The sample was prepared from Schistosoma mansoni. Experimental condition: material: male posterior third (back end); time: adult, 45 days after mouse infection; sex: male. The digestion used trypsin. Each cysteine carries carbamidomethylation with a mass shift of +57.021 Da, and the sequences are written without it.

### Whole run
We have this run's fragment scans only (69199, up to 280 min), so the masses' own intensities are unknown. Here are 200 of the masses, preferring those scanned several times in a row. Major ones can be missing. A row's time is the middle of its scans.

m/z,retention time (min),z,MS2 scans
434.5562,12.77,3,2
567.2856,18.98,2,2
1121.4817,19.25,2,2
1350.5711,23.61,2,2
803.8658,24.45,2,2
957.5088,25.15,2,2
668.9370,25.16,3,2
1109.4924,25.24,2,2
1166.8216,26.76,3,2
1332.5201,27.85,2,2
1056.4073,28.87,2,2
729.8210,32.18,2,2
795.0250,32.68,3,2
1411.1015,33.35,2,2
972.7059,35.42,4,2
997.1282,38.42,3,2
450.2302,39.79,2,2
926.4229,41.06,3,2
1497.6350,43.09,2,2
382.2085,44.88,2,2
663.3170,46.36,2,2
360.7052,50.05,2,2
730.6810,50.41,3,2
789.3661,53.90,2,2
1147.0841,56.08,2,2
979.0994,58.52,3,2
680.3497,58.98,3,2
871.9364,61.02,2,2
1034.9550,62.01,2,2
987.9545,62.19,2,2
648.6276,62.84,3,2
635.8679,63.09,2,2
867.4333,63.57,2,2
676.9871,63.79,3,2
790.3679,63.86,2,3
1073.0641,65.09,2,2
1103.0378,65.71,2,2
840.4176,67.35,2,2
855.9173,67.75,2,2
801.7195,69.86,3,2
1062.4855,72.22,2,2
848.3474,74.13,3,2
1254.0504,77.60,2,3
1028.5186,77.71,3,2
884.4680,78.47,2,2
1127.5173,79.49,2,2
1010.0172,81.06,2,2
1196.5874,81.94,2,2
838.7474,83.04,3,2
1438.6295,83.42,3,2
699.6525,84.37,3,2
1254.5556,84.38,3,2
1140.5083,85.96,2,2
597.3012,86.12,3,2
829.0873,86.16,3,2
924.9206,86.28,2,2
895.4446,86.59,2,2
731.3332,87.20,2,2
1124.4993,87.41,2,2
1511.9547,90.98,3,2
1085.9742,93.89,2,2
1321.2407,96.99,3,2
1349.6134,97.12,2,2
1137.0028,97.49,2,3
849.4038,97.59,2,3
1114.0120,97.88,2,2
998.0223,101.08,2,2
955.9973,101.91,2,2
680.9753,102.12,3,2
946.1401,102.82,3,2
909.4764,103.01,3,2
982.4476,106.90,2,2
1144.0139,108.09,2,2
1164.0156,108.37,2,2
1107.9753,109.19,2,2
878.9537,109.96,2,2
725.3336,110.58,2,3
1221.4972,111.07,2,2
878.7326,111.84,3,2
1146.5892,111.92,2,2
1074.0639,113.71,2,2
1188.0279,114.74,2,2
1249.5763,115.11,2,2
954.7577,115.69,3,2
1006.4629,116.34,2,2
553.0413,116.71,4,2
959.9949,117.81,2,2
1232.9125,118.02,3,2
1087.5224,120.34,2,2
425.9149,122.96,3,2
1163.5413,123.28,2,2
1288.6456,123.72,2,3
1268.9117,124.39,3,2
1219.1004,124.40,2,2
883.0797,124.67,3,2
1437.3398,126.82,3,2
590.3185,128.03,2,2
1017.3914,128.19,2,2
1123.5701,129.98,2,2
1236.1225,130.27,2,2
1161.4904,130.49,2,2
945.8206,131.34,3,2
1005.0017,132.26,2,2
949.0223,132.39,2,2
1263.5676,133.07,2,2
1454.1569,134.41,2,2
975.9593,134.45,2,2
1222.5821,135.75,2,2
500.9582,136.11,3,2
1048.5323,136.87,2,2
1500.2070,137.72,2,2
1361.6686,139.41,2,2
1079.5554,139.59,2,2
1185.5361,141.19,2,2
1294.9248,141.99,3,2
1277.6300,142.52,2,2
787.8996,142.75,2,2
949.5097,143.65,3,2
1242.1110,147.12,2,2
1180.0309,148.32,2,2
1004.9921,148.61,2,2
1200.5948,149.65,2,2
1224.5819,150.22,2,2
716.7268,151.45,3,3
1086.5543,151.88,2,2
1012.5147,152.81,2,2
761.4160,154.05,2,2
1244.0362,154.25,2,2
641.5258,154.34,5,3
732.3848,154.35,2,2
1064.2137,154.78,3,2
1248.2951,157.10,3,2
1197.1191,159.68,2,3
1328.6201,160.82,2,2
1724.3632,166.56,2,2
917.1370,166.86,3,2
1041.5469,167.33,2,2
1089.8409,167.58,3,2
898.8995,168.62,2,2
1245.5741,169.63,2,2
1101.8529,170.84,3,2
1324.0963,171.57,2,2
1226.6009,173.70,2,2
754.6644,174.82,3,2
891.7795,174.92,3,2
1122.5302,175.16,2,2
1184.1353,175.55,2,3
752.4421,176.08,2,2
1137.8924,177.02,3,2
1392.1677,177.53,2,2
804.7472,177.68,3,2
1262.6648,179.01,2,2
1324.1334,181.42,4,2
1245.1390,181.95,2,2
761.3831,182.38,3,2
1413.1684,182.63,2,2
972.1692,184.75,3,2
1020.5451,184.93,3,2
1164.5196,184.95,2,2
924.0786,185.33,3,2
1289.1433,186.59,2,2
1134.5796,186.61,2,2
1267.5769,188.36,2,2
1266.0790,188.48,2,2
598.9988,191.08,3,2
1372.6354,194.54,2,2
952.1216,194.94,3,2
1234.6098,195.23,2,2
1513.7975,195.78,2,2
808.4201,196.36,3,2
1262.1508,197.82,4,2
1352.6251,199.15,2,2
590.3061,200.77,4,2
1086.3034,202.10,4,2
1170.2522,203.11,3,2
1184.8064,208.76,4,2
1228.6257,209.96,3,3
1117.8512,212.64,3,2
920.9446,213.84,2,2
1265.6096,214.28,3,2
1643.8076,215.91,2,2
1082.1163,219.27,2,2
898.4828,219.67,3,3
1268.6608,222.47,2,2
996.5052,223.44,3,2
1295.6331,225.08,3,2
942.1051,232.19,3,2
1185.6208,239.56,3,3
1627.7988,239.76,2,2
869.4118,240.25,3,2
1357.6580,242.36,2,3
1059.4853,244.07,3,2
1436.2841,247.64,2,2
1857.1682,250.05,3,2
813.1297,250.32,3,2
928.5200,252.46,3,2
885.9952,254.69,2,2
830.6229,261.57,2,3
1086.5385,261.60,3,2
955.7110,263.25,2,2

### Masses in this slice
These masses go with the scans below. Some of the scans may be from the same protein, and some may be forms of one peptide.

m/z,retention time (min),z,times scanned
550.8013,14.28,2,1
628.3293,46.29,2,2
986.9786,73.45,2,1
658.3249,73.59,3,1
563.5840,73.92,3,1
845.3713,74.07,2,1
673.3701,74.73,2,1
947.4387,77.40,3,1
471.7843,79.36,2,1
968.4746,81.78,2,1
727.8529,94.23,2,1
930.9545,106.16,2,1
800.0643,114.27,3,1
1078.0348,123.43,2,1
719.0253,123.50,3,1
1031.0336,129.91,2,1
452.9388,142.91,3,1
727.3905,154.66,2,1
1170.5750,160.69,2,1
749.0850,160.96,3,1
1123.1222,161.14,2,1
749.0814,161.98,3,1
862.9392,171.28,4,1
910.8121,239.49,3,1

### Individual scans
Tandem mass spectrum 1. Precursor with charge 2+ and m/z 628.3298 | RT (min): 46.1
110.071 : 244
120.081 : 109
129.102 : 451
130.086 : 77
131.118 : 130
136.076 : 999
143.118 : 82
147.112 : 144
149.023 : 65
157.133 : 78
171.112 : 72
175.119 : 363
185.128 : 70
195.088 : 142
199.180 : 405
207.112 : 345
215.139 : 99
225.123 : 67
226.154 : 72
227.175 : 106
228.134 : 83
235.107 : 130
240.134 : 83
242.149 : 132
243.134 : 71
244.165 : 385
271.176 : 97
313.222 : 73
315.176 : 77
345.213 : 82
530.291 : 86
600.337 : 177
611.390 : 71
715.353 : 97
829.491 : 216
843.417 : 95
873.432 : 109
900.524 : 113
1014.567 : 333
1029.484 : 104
Candidate: GHIVCVSSIAGR (prob. 0.45); EIDDSINKPPK (prob. 0.15); anything else (prob. 0.40)
Protein: Short-chain dehydrogenase/reductase 3 (A0A3Q0KBA7), if the peptide is right
Fragment matches (best match):
y1 175.119
b2 195.088
imm(H) 110.071

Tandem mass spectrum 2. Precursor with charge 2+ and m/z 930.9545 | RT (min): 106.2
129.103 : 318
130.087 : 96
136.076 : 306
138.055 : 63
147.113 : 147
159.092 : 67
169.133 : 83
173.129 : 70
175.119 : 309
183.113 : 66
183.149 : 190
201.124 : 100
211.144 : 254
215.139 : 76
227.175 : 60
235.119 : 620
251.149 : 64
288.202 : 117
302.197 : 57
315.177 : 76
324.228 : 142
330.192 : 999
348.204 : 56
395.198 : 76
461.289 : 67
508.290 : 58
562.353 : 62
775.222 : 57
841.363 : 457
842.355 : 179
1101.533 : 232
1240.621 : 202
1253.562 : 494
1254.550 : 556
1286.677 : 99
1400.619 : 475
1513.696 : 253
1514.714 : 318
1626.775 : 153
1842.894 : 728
Candidate: HPLLFPTVDASYCANR (prob. 0.90)
Protein: Short-chain dehydrogenase/reductase 3 (A0A3Q0KBA7)
Fragment matches:
y1 175.119
y7 841.363
y11 1253.562
y12 1400.619
y13 1513.696
y14 1626.775
b2 235.119
b3 348.204
b4 461.289
b3-H2O 330.192
TV-CO internal 173.129
TV-H2O internal 183.113
PL-CO internal 183.149
TV internal 201.124
PL internal 211.144
LL internal 227.175
PLL internal 324.228
imm(Y) 136.076

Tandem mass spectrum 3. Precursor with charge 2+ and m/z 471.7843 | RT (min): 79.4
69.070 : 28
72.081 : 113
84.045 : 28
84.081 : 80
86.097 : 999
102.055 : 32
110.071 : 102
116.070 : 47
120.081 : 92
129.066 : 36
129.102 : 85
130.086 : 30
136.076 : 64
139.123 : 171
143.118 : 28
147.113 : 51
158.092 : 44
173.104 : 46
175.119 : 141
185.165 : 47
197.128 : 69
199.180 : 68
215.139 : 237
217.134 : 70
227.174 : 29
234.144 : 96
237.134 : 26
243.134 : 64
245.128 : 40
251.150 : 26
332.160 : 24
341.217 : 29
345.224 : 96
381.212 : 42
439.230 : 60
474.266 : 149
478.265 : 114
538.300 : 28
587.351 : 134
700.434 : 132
Candidate: EILLEAVR (prob. 0.99)
Protein: S-methyl-5'-thioadenosine phosphorylase (G4VP86)
Fragment matches:
y1 175.119
y3 345.224
y4 474.266
y5 587.351
y6 700.434
b2 243.134
y1-NH3 158.092
a1 102.055
a2 215.139
IL-CO internal 199.180
IL internal 227.174
imm(V) 72.081
imm(E-H2O) 84.045
imm(L/I) 86.097

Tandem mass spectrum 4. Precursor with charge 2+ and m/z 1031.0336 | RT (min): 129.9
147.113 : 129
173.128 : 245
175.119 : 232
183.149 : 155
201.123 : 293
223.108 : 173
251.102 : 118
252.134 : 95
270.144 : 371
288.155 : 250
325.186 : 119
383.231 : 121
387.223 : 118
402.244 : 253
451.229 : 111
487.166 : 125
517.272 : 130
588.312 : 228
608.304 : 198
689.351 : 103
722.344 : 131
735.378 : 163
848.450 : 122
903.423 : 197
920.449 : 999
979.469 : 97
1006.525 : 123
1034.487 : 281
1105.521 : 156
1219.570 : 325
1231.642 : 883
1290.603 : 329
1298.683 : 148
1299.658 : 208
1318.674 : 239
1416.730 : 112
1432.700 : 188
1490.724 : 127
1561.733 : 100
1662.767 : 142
Candidate: ISSLVASLANANPTNGEQFK (prob. 0.99)
Protein: Translocon-associated protein subunit alpha (c7393_g1_i1, A0A146MID7)
Fragment matches:
y1 147.113
y5 608.304
y6 722.344
y8 920.449
y9 1034.487
y10 1105.521
y11 1219.570
y12 1290.603
y14 1490.724
b2 201.123
b3 288.155
y8-NH3 903.423
b3-H2O 270.144
b4-H2O 383.231
a2 173.128
SSLV internal 387.223

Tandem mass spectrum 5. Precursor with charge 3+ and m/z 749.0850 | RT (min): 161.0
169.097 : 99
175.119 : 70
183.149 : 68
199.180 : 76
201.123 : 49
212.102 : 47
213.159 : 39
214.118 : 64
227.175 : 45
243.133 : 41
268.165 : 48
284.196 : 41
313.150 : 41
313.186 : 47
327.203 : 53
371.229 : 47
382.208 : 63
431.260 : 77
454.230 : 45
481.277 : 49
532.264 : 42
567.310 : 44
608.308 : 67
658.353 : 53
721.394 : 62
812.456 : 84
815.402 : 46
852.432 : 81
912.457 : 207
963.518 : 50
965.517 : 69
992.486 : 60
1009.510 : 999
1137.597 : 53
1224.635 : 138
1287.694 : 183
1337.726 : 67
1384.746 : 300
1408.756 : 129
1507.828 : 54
Candidate: GSPAVNVLVALSKPPYGLYSGR (prob. 0.90)
Protein: Translocon-associated protein subunit alpha (c7393_g1_i1, A0A146MID7)
Fragment matches:
y1 175.119
y7 815.402
y8 912.457
y9 1009.510
y10 1137.597
y11 1224.635
y12 1337.726
y13 1408.756
y14 1507.828
b4 313.150
y9-NH3 992.486
b7-NH3 608.308
a3 214.118
PA internal 169.097
LS internal 201.123
VL internal 213.159
PAV internal 268.165
LVA internal 284.196
VNV internal 313.186
NVL internal 327.203
VALS internal 371.229
PAVN internal 382.208
PAVNV internal 481.277

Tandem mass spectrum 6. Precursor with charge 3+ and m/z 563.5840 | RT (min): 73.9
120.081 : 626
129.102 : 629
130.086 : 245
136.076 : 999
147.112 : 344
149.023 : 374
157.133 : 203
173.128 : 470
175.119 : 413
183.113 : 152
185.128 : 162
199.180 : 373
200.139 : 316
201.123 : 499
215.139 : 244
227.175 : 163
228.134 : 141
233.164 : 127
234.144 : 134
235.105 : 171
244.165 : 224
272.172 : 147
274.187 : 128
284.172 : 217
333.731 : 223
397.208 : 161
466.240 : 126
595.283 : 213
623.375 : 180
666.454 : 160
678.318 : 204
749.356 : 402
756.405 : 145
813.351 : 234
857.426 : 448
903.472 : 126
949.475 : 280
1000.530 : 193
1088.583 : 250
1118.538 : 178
Candidate: NLSANSDSNQSSSYSK (prob. 0.80); anything else (prob. 0.20)
Protein: Putative guanine-nucleotide-exchange-factor (A0A5K4F5Z2), if the peptide is right
Fragment matches:
y1 147.112
y2 234.144
y3 397.208
b2 228.134
y1-H2O 129.102
y1-NH3 130.086
a2 200.139
imm(Y) 136.076

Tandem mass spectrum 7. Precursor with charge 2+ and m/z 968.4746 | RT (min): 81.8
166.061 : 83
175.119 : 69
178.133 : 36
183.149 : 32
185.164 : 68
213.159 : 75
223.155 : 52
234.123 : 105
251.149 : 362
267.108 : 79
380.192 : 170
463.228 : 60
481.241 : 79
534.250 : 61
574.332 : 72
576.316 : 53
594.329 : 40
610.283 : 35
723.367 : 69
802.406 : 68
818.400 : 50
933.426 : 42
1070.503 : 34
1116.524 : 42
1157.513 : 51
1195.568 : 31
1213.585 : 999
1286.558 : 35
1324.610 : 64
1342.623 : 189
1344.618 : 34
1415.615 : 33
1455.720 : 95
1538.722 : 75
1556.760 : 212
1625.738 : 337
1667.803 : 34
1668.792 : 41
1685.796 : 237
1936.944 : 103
Candidate: LHETLEPGQETSLYYR (prob. 0.99)
Protein: Translocon-associated protein subunit alpha (c7393_g1_i1, A0A146MID7)
Fragment matches:
y1 175.119
y6 802.406
y9 1116.524
y10 1213.585
y11 1342.623
y12 1455.720
y13 1556.760
y14 1685.796
b2 251.149
b3 380.192
b4 481.241
b5 594.329
b6 723.367
y10-H2O 1195.568
y11-H2O 1324.610
y13-H2O 1538.722
y14-H2O 1667.803
y14-NH3 1668.792
b4-H2O 463.228
b5-H2O 576.316
a2 223.155
HE internal 267.108
Probably mixed in: VIVPLEESHDEDAQLSR (2+, m/z 968.98): b2 213.159, y5 574.332, y7 818.400, y8 933.426, y10 1157.513, y11 1286.558, y14 1625.738

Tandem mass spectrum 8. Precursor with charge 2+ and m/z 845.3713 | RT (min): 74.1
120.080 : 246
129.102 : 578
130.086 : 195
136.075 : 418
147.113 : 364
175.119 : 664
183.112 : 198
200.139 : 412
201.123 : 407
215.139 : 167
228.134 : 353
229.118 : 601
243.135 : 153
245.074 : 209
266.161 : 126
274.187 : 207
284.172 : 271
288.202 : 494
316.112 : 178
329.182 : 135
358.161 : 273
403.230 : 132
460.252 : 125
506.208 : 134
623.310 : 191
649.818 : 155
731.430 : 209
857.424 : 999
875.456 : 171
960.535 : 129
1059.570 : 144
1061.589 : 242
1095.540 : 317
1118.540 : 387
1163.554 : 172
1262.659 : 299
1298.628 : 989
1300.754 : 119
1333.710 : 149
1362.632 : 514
Candidate: YGSAM[+15.9949]FDEGANFVHK as its M+1 isotope (prob. 0.60); anything else (prob. 0.40)
Protein: Protein YIF1 (A0A3Q0KDC4), if the peptide is right
Fragment matches:
y1 147.113
y2 284.172
y10 1163.554
y1-H2O 129.102
y1-NH3 130.086
y2-H2O 266.161
imm(F) 120.080
imm(Y) 136.075

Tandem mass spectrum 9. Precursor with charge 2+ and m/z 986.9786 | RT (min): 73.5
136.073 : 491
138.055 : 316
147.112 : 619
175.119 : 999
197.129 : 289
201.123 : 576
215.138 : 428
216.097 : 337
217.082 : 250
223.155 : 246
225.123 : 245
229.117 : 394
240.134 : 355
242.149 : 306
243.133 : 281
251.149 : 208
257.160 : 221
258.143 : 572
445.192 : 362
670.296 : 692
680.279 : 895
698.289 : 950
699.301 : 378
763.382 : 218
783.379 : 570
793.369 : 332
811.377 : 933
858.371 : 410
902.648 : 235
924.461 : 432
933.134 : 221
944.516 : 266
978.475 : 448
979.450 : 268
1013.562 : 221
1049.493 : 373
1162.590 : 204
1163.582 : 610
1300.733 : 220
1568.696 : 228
Candidate: ELGCTHILATNACGSLQK (prob. 0.90)
Protein: S-methyl-5'-thioadenosine phosphorylase (G4VP86)
Fragment matches:
y1 147.112
y7 763.382
y9 978.475
y10 1049.493
y11 1162.590
b2 243.133
b6 698.289
b7 811.377
b8 924.461
b15^2+ 793.369
y2-H2O 257.160
y2-NH3 258.143
b2-H2O 225.123
b6-H2O 680.279
b15-NH3 1568.696
a2 215.138
a6 670.296
a7 783.379
SL internal 201.123
TN internal 216.097
HI-CO internal 223.155
LQ internal 242.149
HI internal 251.149

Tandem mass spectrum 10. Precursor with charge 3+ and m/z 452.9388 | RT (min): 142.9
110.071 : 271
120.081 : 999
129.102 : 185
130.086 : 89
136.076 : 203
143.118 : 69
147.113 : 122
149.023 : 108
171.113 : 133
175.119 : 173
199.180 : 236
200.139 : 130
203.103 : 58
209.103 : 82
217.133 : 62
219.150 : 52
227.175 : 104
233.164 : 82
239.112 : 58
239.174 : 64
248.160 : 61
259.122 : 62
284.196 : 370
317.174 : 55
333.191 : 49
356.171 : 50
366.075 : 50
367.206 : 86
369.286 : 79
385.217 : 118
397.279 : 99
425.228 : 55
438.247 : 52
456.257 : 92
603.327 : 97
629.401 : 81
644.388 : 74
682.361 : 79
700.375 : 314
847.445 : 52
Candidate: IGLILFPFAHTK (prob. 0.99)
Protein: Protein YIF1 (A0A3Q0KDC4)
Fragment matches:
y1 147.113
y2 248.160
y3 385.217
y4 456.257
y5 603.327
y6 700.375
y7 847.445
b2 171.113
b3 284.196
b4 397.279
y1-H2O 129.102
y1-NH3 130.086
y3-H2O 367.206
y4-H2O 438.247
y6-H2O 682.361
a2 143.118
a4 369.286
LI-CO internal 199.180
AH internal 209.103
LI internal 227.175
HT internal 239.112
FAH internal 356.171
imm(H) 110.071
imm(F) 120.081

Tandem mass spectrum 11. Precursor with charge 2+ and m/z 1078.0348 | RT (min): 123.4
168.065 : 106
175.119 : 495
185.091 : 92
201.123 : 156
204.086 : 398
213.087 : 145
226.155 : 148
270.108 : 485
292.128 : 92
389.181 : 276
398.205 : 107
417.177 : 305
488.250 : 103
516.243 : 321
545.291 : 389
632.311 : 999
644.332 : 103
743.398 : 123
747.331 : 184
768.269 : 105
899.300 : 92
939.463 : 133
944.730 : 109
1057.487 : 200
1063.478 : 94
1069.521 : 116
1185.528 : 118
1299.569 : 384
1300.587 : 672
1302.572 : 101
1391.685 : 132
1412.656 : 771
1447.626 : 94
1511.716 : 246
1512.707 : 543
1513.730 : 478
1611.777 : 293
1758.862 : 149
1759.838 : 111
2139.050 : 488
Candidate: KPGDFVVLNQFYDNTQNR (prob. 0.99)
Protein: S-methyl-5'-thioadenosine phosphorylase (G4VP86)
Fragment matches:
y1 175.119
y5 632.311
y6 747.331
y9 1185.528
y10 1299.569
y11 1412.656
y12 1511.716
b2 226.155
b4 398.205
b6 644.332
b7 743.398
b12-NH3 1391.685
precursor-NH3^2+ 1069.521
PGD internal 270.108
PGDF internal 417.177
PGDFV internal 516.243

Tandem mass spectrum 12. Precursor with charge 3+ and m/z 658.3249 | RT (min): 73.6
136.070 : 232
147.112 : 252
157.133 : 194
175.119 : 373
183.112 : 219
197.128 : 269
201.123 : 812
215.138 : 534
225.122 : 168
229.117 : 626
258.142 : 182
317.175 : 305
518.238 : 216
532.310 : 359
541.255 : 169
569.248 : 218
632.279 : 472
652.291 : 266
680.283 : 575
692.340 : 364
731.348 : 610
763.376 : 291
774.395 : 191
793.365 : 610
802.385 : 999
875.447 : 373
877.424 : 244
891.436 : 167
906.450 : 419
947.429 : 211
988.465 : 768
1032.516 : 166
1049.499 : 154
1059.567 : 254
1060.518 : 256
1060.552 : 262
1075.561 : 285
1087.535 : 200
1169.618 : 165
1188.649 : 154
Same neutral mass as scan 9, at another charge and at about the same time. Shared peaks include that scan's b15^2+, y1, y7 and y10.
Candidate: ELGCTHILATNACGSLQK (prob. 0.90)
Protein: S-methyl-5'-thioadenosine phosphorylase (G4VP86)
Fragment matches:
y1 147.112
y5 532.310
y6 692.340
y7 763.376
y8 877.424
y10 1049.499
b15^2+ 793.365
y2-NH3 258.142
b2-H2O 225.122
b6-H2O 680.283
b8-H2O 906.450
a2 215.138

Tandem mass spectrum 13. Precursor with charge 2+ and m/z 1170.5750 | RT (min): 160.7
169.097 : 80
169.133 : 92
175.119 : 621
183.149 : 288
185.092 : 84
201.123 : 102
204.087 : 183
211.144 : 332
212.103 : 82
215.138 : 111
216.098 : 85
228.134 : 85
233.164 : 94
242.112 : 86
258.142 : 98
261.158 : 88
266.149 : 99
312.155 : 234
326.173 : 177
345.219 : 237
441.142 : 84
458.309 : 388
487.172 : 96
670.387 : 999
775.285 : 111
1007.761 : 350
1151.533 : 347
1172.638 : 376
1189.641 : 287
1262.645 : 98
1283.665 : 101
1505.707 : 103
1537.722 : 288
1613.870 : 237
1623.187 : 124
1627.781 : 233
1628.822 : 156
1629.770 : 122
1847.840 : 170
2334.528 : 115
Candidate: TNGNTGM[+15.9949]SFIQNQFIPDLAVR as its M+1 isotope (prob. 0.80); TNGN[+0.9840]TGM[+15.9949]SFIQNQFIPDLAVR (prob. 0.05); anything else (prob. 0.15)
Protein: Protein YIF1 (A0A3Q0KDC4)
Fragment matches (best match):
y1 175.119
y4 458.309
y6 670.387
y10 1172.638
b2 216.098
y11-NH3 1283.665
IPD internal 326.173

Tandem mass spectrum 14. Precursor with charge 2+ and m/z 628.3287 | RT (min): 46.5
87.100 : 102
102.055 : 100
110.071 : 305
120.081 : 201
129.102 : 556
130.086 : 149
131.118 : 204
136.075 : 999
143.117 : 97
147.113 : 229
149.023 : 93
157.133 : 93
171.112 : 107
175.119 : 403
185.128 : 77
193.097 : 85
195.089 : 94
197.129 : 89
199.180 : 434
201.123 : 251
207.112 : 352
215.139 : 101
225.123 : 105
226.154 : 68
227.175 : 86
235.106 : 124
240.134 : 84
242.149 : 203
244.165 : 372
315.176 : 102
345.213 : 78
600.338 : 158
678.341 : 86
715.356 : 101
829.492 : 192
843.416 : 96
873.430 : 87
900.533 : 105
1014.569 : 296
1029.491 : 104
Candidate: GHIVCVSSIAGR (prob. 0.45); EIDDSINKPPK (prob. 0.15); anything else (prob. 0.40)
Protein: Short-chain dehydrogenase/reductase 3 (A0A3Q0KBA7), if the peptide is right
Fragment matches (best match):
y1 175.119
b2 195.089
imm(H) 110.071

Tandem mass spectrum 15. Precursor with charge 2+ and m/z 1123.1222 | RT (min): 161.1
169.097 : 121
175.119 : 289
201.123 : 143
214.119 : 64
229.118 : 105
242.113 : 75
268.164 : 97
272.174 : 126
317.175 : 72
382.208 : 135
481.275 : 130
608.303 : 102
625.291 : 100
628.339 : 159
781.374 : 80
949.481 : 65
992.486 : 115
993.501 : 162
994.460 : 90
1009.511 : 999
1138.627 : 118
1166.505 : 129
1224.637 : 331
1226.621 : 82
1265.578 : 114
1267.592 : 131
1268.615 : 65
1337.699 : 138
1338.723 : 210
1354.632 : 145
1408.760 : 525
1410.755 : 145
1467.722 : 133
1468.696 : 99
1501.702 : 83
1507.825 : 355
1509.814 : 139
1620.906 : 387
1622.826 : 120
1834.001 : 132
Same neutral mass as scan 5, at another charge and at about the same time. The peaks in common include scan 5's y1, y9, y11, y13 and y14.
Candidate: GSPAVNVLVALSKPPYGLYSGR (prob. 0.90)
Protein: Translocon-associated protein subunit alpha (c7393_g1_i1, A0A146MID7)
Fragment matches:
y1 175.119
y9 1009.511
y11 1224.637
y13 1408.760
y14 1507.825
y15 1620.906
b3 242.113
y9-NH3 992.486
b7-NH3 608.303
a3 214.119
PA internal 169.097
LS internal 201.123
PAV internal 268.164
PAVN internal 382.208
PAVNV internal 481.275

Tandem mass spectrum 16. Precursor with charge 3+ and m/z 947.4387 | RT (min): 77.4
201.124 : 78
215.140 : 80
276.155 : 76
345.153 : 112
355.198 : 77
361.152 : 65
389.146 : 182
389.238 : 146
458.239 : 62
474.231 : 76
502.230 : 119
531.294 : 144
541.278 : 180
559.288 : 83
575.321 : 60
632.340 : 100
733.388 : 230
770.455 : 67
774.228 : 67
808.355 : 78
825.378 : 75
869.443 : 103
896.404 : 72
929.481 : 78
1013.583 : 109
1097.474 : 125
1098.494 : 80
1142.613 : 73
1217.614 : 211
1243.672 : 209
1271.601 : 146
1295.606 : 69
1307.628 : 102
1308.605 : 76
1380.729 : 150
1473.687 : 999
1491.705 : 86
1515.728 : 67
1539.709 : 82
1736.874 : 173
Candidate: TCSSDTISNHPCVHTEGSVITINGPR as its M+1 isotope (prob. 0.45); TCSSDTISN[+0.9840]HPCVHTEGSVITINGPR (prob. 0.15); anything else (prob. 0.40)
Protein: S-methyl-5'-thioadenosine phosphorylase (G4VP86), if the peptide is right
Fragment matches (best match):
y7 770.455
y10 1013.583
y11 1142.613
y12 1243.672
y13 1380.729
y16 1736.874

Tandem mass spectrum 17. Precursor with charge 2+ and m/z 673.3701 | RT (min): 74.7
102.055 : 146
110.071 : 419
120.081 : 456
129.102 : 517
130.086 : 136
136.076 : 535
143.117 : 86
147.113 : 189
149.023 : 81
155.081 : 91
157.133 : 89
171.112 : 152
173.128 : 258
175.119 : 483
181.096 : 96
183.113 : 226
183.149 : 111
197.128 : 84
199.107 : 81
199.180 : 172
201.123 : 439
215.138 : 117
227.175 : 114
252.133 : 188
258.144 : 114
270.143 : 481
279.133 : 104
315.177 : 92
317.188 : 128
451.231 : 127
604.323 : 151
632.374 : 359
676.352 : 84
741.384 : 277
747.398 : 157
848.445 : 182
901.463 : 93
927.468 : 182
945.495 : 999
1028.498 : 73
Candidate: LSSLPTDGVTTVR (prob. 0.99)
Protein: Putative mitotic checkpoint protein bub3 (A0A3Q0KF79)
Fragment matches:
y1 175.119
y6 632.374
y7 747.398
y8 848.445
y9 945.495
b2 201.123
b2-H2O 183.113
b3-H2O 270.143
a2 173.128
PT-CO internal 171.112
PT-H2O internal 181.096
PT internal 199.107
GVT internal 258.144

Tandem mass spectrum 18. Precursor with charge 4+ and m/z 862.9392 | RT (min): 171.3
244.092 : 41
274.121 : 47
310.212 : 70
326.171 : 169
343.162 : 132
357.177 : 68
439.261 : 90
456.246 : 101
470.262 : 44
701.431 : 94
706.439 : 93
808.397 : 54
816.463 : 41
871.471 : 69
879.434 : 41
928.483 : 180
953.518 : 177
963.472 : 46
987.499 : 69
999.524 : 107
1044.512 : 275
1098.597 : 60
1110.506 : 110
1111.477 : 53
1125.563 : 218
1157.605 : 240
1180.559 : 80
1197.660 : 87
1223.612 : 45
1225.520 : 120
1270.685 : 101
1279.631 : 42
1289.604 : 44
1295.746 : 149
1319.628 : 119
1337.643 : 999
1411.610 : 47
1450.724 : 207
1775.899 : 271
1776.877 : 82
Candidate: unassigned

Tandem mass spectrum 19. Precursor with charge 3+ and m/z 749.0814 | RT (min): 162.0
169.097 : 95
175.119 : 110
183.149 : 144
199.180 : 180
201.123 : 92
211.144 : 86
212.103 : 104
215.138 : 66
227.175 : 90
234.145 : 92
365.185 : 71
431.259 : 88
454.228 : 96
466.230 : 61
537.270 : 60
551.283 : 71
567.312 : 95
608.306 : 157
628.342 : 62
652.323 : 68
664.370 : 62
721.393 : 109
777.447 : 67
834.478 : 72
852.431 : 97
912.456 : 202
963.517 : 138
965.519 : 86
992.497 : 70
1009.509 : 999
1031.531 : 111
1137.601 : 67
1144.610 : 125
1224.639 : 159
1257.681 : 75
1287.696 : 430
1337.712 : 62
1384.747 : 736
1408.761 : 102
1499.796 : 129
Same neutral mass as scan 15, in a different charge state. Shared peaks include scan 15's y1, y9, y11 and y13.
Candidate: GSPAVNVLVALSKPPYGLYSGR (prob. 0.90)
Protein: Translocon-associated protein subunit alpha (c7393_g1_i1, A0A146MID7)
Fragment matches:
y1 175.119
y8 912.456
y9 1009.509
y10 1137.601
y11 1224.639
y12 1337.712
y13 1408.761
y9-NH3 992.497
b7-NH3 608.306
b8-NH3 721.393

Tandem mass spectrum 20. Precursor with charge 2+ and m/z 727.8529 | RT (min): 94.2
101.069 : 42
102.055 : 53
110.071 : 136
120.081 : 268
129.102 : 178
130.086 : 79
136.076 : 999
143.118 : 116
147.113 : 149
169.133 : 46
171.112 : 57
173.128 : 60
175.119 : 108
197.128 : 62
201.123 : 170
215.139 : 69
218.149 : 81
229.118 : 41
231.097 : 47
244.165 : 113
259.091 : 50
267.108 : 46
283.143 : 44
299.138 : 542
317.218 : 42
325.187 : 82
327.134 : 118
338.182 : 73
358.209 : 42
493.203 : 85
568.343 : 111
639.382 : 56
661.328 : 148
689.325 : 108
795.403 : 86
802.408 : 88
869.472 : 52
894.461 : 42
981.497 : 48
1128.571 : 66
Candidate: YYFSVNNSYVAK (prob. 0.99)
Protein: Protein YIF1 (A0A3Q0KDC4)
Fragment matches:
y1 147.113
y2 218.149
y3 317.218
y7 795.403
y8 894.461
y9 981.497
y10 1128.571
b2 327.134
y1-H2O 129.102
y1-NH3 130.086
y2-NH3 201.123
a2 299.138
VA-CO internal 143.118
VA internal 171.112
imm(F) 120.081
imm(Y) 136.076

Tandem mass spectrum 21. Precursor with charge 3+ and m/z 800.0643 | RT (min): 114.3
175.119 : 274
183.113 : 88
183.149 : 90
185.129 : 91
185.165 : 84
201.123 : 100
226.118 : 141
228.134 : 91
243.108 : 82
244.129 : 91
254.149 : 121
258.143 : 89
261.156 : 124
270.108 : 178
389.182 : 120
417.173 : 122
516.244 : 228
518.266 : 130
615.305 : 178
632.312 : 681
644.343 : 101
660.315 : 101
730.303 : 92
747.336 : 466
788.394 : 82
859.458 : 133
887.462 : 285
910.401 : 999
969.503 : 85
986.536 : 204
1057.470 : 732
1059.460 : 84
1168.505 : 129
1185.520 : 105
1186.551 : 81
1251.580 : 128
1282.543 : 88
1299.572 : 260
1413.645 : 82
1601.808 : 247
Compared with scan 11, this peptide measures about 243.12 Da heavier. Recurring here: scan 11's y1, y5, y6, y9 and y10. Moved by the same mass: scan 11's b6 to 887.462 (b8 here), b7 to 986.536 (b9 here).
Candidate: DKKPGDFVVLNQFYDNTQNR (prob. 0.99)
Protein: S-methyl-5'-thioadenosine phosphorylase (G4VP86)
Fragment matches:
y1 175.119
y4 518.266
y5 632.312
y6 747.336
y7 910.401
y8 1057.470
y9 1185.520
y10 1299.572
b2 244.129
b7 788.394
b8 887.462
b9 986.536
y9-NH3 1168.505
y10-NH3 1282.543
b2-H2O 226.118
b9-NH3 969.503
LN internal 228.134
NQ internal 243.108
PGD internal 270.108
PGDFV internal 516.244

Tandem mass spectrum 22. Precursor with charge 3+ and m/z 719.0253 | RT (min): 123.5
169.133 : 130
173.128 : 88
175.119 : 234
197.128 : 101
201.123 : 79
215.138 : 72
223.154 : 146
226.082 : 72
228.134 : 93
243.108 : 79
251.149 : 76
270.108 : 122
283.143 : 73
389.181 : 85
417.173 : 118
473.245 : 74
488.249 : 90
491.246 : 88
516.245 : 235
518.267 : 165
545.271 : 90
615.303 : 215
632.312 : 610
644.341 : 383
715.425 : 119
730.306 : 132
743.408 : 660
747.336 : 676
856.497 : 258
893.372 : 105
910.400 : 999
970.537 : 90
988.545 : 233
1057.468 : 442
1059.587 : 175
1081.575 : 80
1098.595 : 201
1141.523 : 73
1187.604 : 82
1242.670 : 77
The same neutral mass as scan 11, at another charge and at about the same time. Shared peaks include that scan's b6, b7, y1, y5 and y6.
Candidate: KPGDFVVLNQFYDNTQNR (prob. 0.99)
Protein: S-methyl-5'-thioadenosine phosphorylase (G4VP86)
Fragment matches:
y1 175.119
y4 518.267
y5 632.312
y6 747.336
y7 910.400
y8 1057.468
b5 545.271
b6 644.341
b7 743.408
b8 856.497
b9 970.537
b10 1098.595
y6-NH3 730.306
y7-NH3 893.372
b10-NH3 1081.575
LN internal 228.134
NQ internal 243.108
PGD internal 270.108
PGDF internal 417.173
PGDFV internal 516.245

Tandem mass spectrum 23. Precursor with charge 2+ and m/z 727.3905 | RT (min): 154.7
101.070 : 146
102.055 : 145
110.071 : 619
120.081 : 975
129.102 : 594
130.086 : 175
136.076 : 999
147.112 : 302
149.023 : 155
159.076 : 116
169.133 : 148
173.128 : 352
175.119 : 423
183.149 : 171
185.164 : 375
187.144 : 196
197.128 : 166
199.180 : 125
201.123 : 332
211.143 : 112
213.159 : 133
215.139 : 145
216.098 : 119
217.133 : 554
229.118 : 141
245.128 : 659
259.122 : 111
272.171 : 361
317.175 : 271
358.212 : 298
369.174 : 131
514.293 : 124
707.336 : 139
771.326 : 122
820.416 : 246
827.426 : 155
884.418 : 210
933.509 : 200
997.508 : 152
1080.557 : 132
Candidate: VLPFLLNTDM[+15.9949]FK (prob. 0.90)
Protein: Short-chain dehydrogenase/reductase 3 (A0A3Q0KBA7)
Fragment matches:
y1 147.112
y6 771.326
y7 884.418
y8 997.508
b2 213.159
y1-H2O 129.102
y1-NH3 130.086
y6-CH4SO 707.336
y7-CH4SO 820.416
a2 185.164
LPF internal 358.212
imm(F) 120.081

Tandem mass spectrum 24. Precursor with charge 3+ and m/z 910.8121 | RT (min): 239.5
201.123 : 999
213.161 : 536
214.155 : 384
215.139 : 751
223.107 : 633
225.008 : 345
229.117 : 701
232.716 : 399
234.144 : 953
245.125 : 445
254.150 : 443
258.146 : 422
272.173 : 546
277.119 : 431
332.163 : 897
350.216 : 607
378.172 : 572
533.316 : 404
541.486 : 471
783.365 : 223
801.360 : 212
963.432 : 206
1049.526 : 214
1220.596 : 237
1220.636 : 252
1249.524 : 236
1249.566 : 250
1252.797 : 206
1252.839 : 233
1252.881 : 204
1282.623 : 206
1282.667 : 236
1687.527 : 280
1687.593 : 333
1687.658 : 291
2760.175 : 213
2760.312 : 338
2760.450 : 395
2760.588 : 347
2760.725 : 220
Candidate: unassigned

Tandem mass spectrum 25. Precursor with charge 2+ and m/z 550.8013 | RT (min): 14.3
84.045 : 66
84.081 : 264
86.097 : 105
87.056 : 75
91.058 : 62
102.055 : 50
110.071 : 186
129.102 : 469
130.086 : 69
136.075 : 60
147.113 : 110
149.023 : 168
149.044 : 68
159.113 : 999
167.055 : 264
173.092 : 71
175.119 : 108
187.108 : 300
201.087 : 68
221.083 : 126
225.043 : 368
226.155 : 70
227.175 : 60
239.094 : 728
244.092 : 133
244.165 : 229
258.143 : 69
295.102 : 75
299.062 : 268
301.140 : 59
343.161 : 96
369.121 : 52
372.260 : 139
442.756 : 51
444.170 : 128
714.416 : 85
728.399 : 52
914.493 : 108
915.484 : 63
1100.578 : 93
Candidate: SVAENEVKPK (prob. 0.99)
Protein: Putative mitotic checkpoint protein bub3 (A0A3Q0KF79)
Fragment matches:
y1 147.113
y2 244.165
y3 372.260
y6 714.416
y8 914.493
b2 187.108
b3 258.143
y1-H2O 129.102
y1-NH3 130.086
y2-H2O 226.155
a2 159.113
NEV internal 343.161
AENE internal 444.170
imm(E-H2O) 84.045
imm(K-NH3) 84.081
imm(N) 87.056
imm(E) 102.055

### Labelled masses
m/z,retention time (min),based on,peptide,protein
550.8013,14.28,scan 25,SVAENEVKPK,Putative mitotic checkpoint protein bub3 (A0A3Q0KF79)
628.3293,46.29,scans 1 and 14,GHIVCVSSIAGR (only a guess),"Short-chain dehydrogenase/reductase 3 (A0A3Q0KBA7), if the peptide is right"
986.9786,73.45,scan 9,ELGCTHILATNACGSLQK,S-methyl-5'-thioadenosine phosphorylase (G4VP86)
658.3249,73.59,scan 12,ELGCTHILATNACGSLQK,S-methyl-5'-thioadenosine phosphorylase (G4VP86)
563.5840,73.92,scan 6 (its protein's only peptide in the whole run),NLSANSDSNQSSSYSK (uncertain),"Putative guanine-nucleotide-exchange-factor (A0A5K4F5Z2), if the peptide is right (rests on one peptide)"
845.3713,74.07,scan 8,YGSAM[+15.9949]FDEGANFVHK as its M+1 isotope (uncertain),"Protein YIF1 (A0A3Q0KDC4), if the peptide is right"
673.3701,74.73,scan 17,LSSLPTDGVTTVR,Putative mitotic checkpoint protein bub3 (A0A3Q0KF79)
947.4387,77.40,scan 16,TCSSDTISNHPCVHTEGSVITINGPR as its M+1 isotope (only a guess),"S-methyl-5'-thioadenosine phosphorylase (G4VP86), if the peptide is right"
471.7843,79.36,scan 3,EILLEAVR,S-methyl-5'-thioadenosine phosphorylase (G4VP86)
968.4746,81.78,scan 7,LHETLEPGQETSLYYR,Translocon-associated protein subunit alpha (A0A146MID7)
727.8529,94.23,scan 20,YYFSVNNSYVAK,Protein YIF1 (A0A3Q0KDC4)
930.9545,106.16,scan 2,HPLLFPTVDASYCANR,Short-chain dehydrogenase/reductase 3 (A0A3Q0KBA7)
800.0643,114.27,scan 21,DKKPGDFVVLNQFYDNTQNR,S-methyl-5'-thioadenosine phosphorylase (G4VP86)
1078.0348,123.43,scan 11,KPGDFVVLNQFYDNTQNR,S-methyl-5'-thioadenosine phosphorylase (G4VP86)
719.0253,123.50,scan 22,KPGDFVVLNQFYDNTQNR,S-methyl-5'-thioadenosine phosphorylase (G4VP86)
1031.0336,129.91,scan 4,ISSLVASLANANPTNGEQFK,Translocon-associated protein subunit alpha (A0A146MID7)
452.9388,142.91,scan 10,IGLILFPFAHTK,Protein YIF1 (A0A3Q0KDC4)
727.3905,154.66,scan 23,VLPFLLNTDM[+15.9949]FK,Short-chain dehydrogenase/reductase 3 (A0A3Q0KBA7)
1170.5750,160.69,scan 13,TNGNTGM[+15.9949]SFIQNQFIPDLAVR as its M+1 isotope (uncertain),Protein YIF1 (A0A3Q0KDC4)
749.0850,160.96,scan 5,GSPAVNVLVALSKPPYGLYSGR,Translocon-associated protein subunit alpha (A0A146MID7)
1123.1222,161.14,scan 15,GSPAVNVLVALSKPPYGLYSGR,Translocon-associated protein subunit alpha (A0A146MID7)
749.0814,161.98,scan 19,GSPAVNVLVALSKPPYGLYSGR,Translocon-associated protein subunit alpha (A0A146MID7)
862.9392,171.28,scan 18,no label,-
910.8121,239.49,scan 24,no label,-

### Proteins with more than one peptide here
- Scans 2 and 23: 2 peptides of Short-chain dehydrogenase/reductase 3 (A0A3Q0KBA7). These scans cover residues 246-257 and 263-278 of its 338 residues. Scans 1 and 14 may belong here too.
- Scans 3, 9, 11, 12, 21 and 22: 4 peptides of S-methyl-5'-thioadenosine phosphorylase (G4VP86). These scans cover residues 77-114 and 259-266 of its 299 residues. Scan 16 may belong here too.
- Scans 4, 5, 7, 15 and 19: 3 peptides of Translocon-associated protein subunit alpha (c7393_g1_i1, A0A146MID7). These scans cover residues 50-71, 81-100 and 126-141 of its 268 residues.
- Scans 10, 13 and 20: 3 peptides of Protein YIF1 (A0A3Q0KDC4). These scans cover residues 36-56, 84-95 and 97-108 of its 283 residues. Scan 8 may belong here too.
- Scans 17 and 25: 2 peptides of Putative mitotic checkpoint protein bub3 (A0A3Q0KF79). These scans cover residues 13-25 and 333-342 of its 367 residues.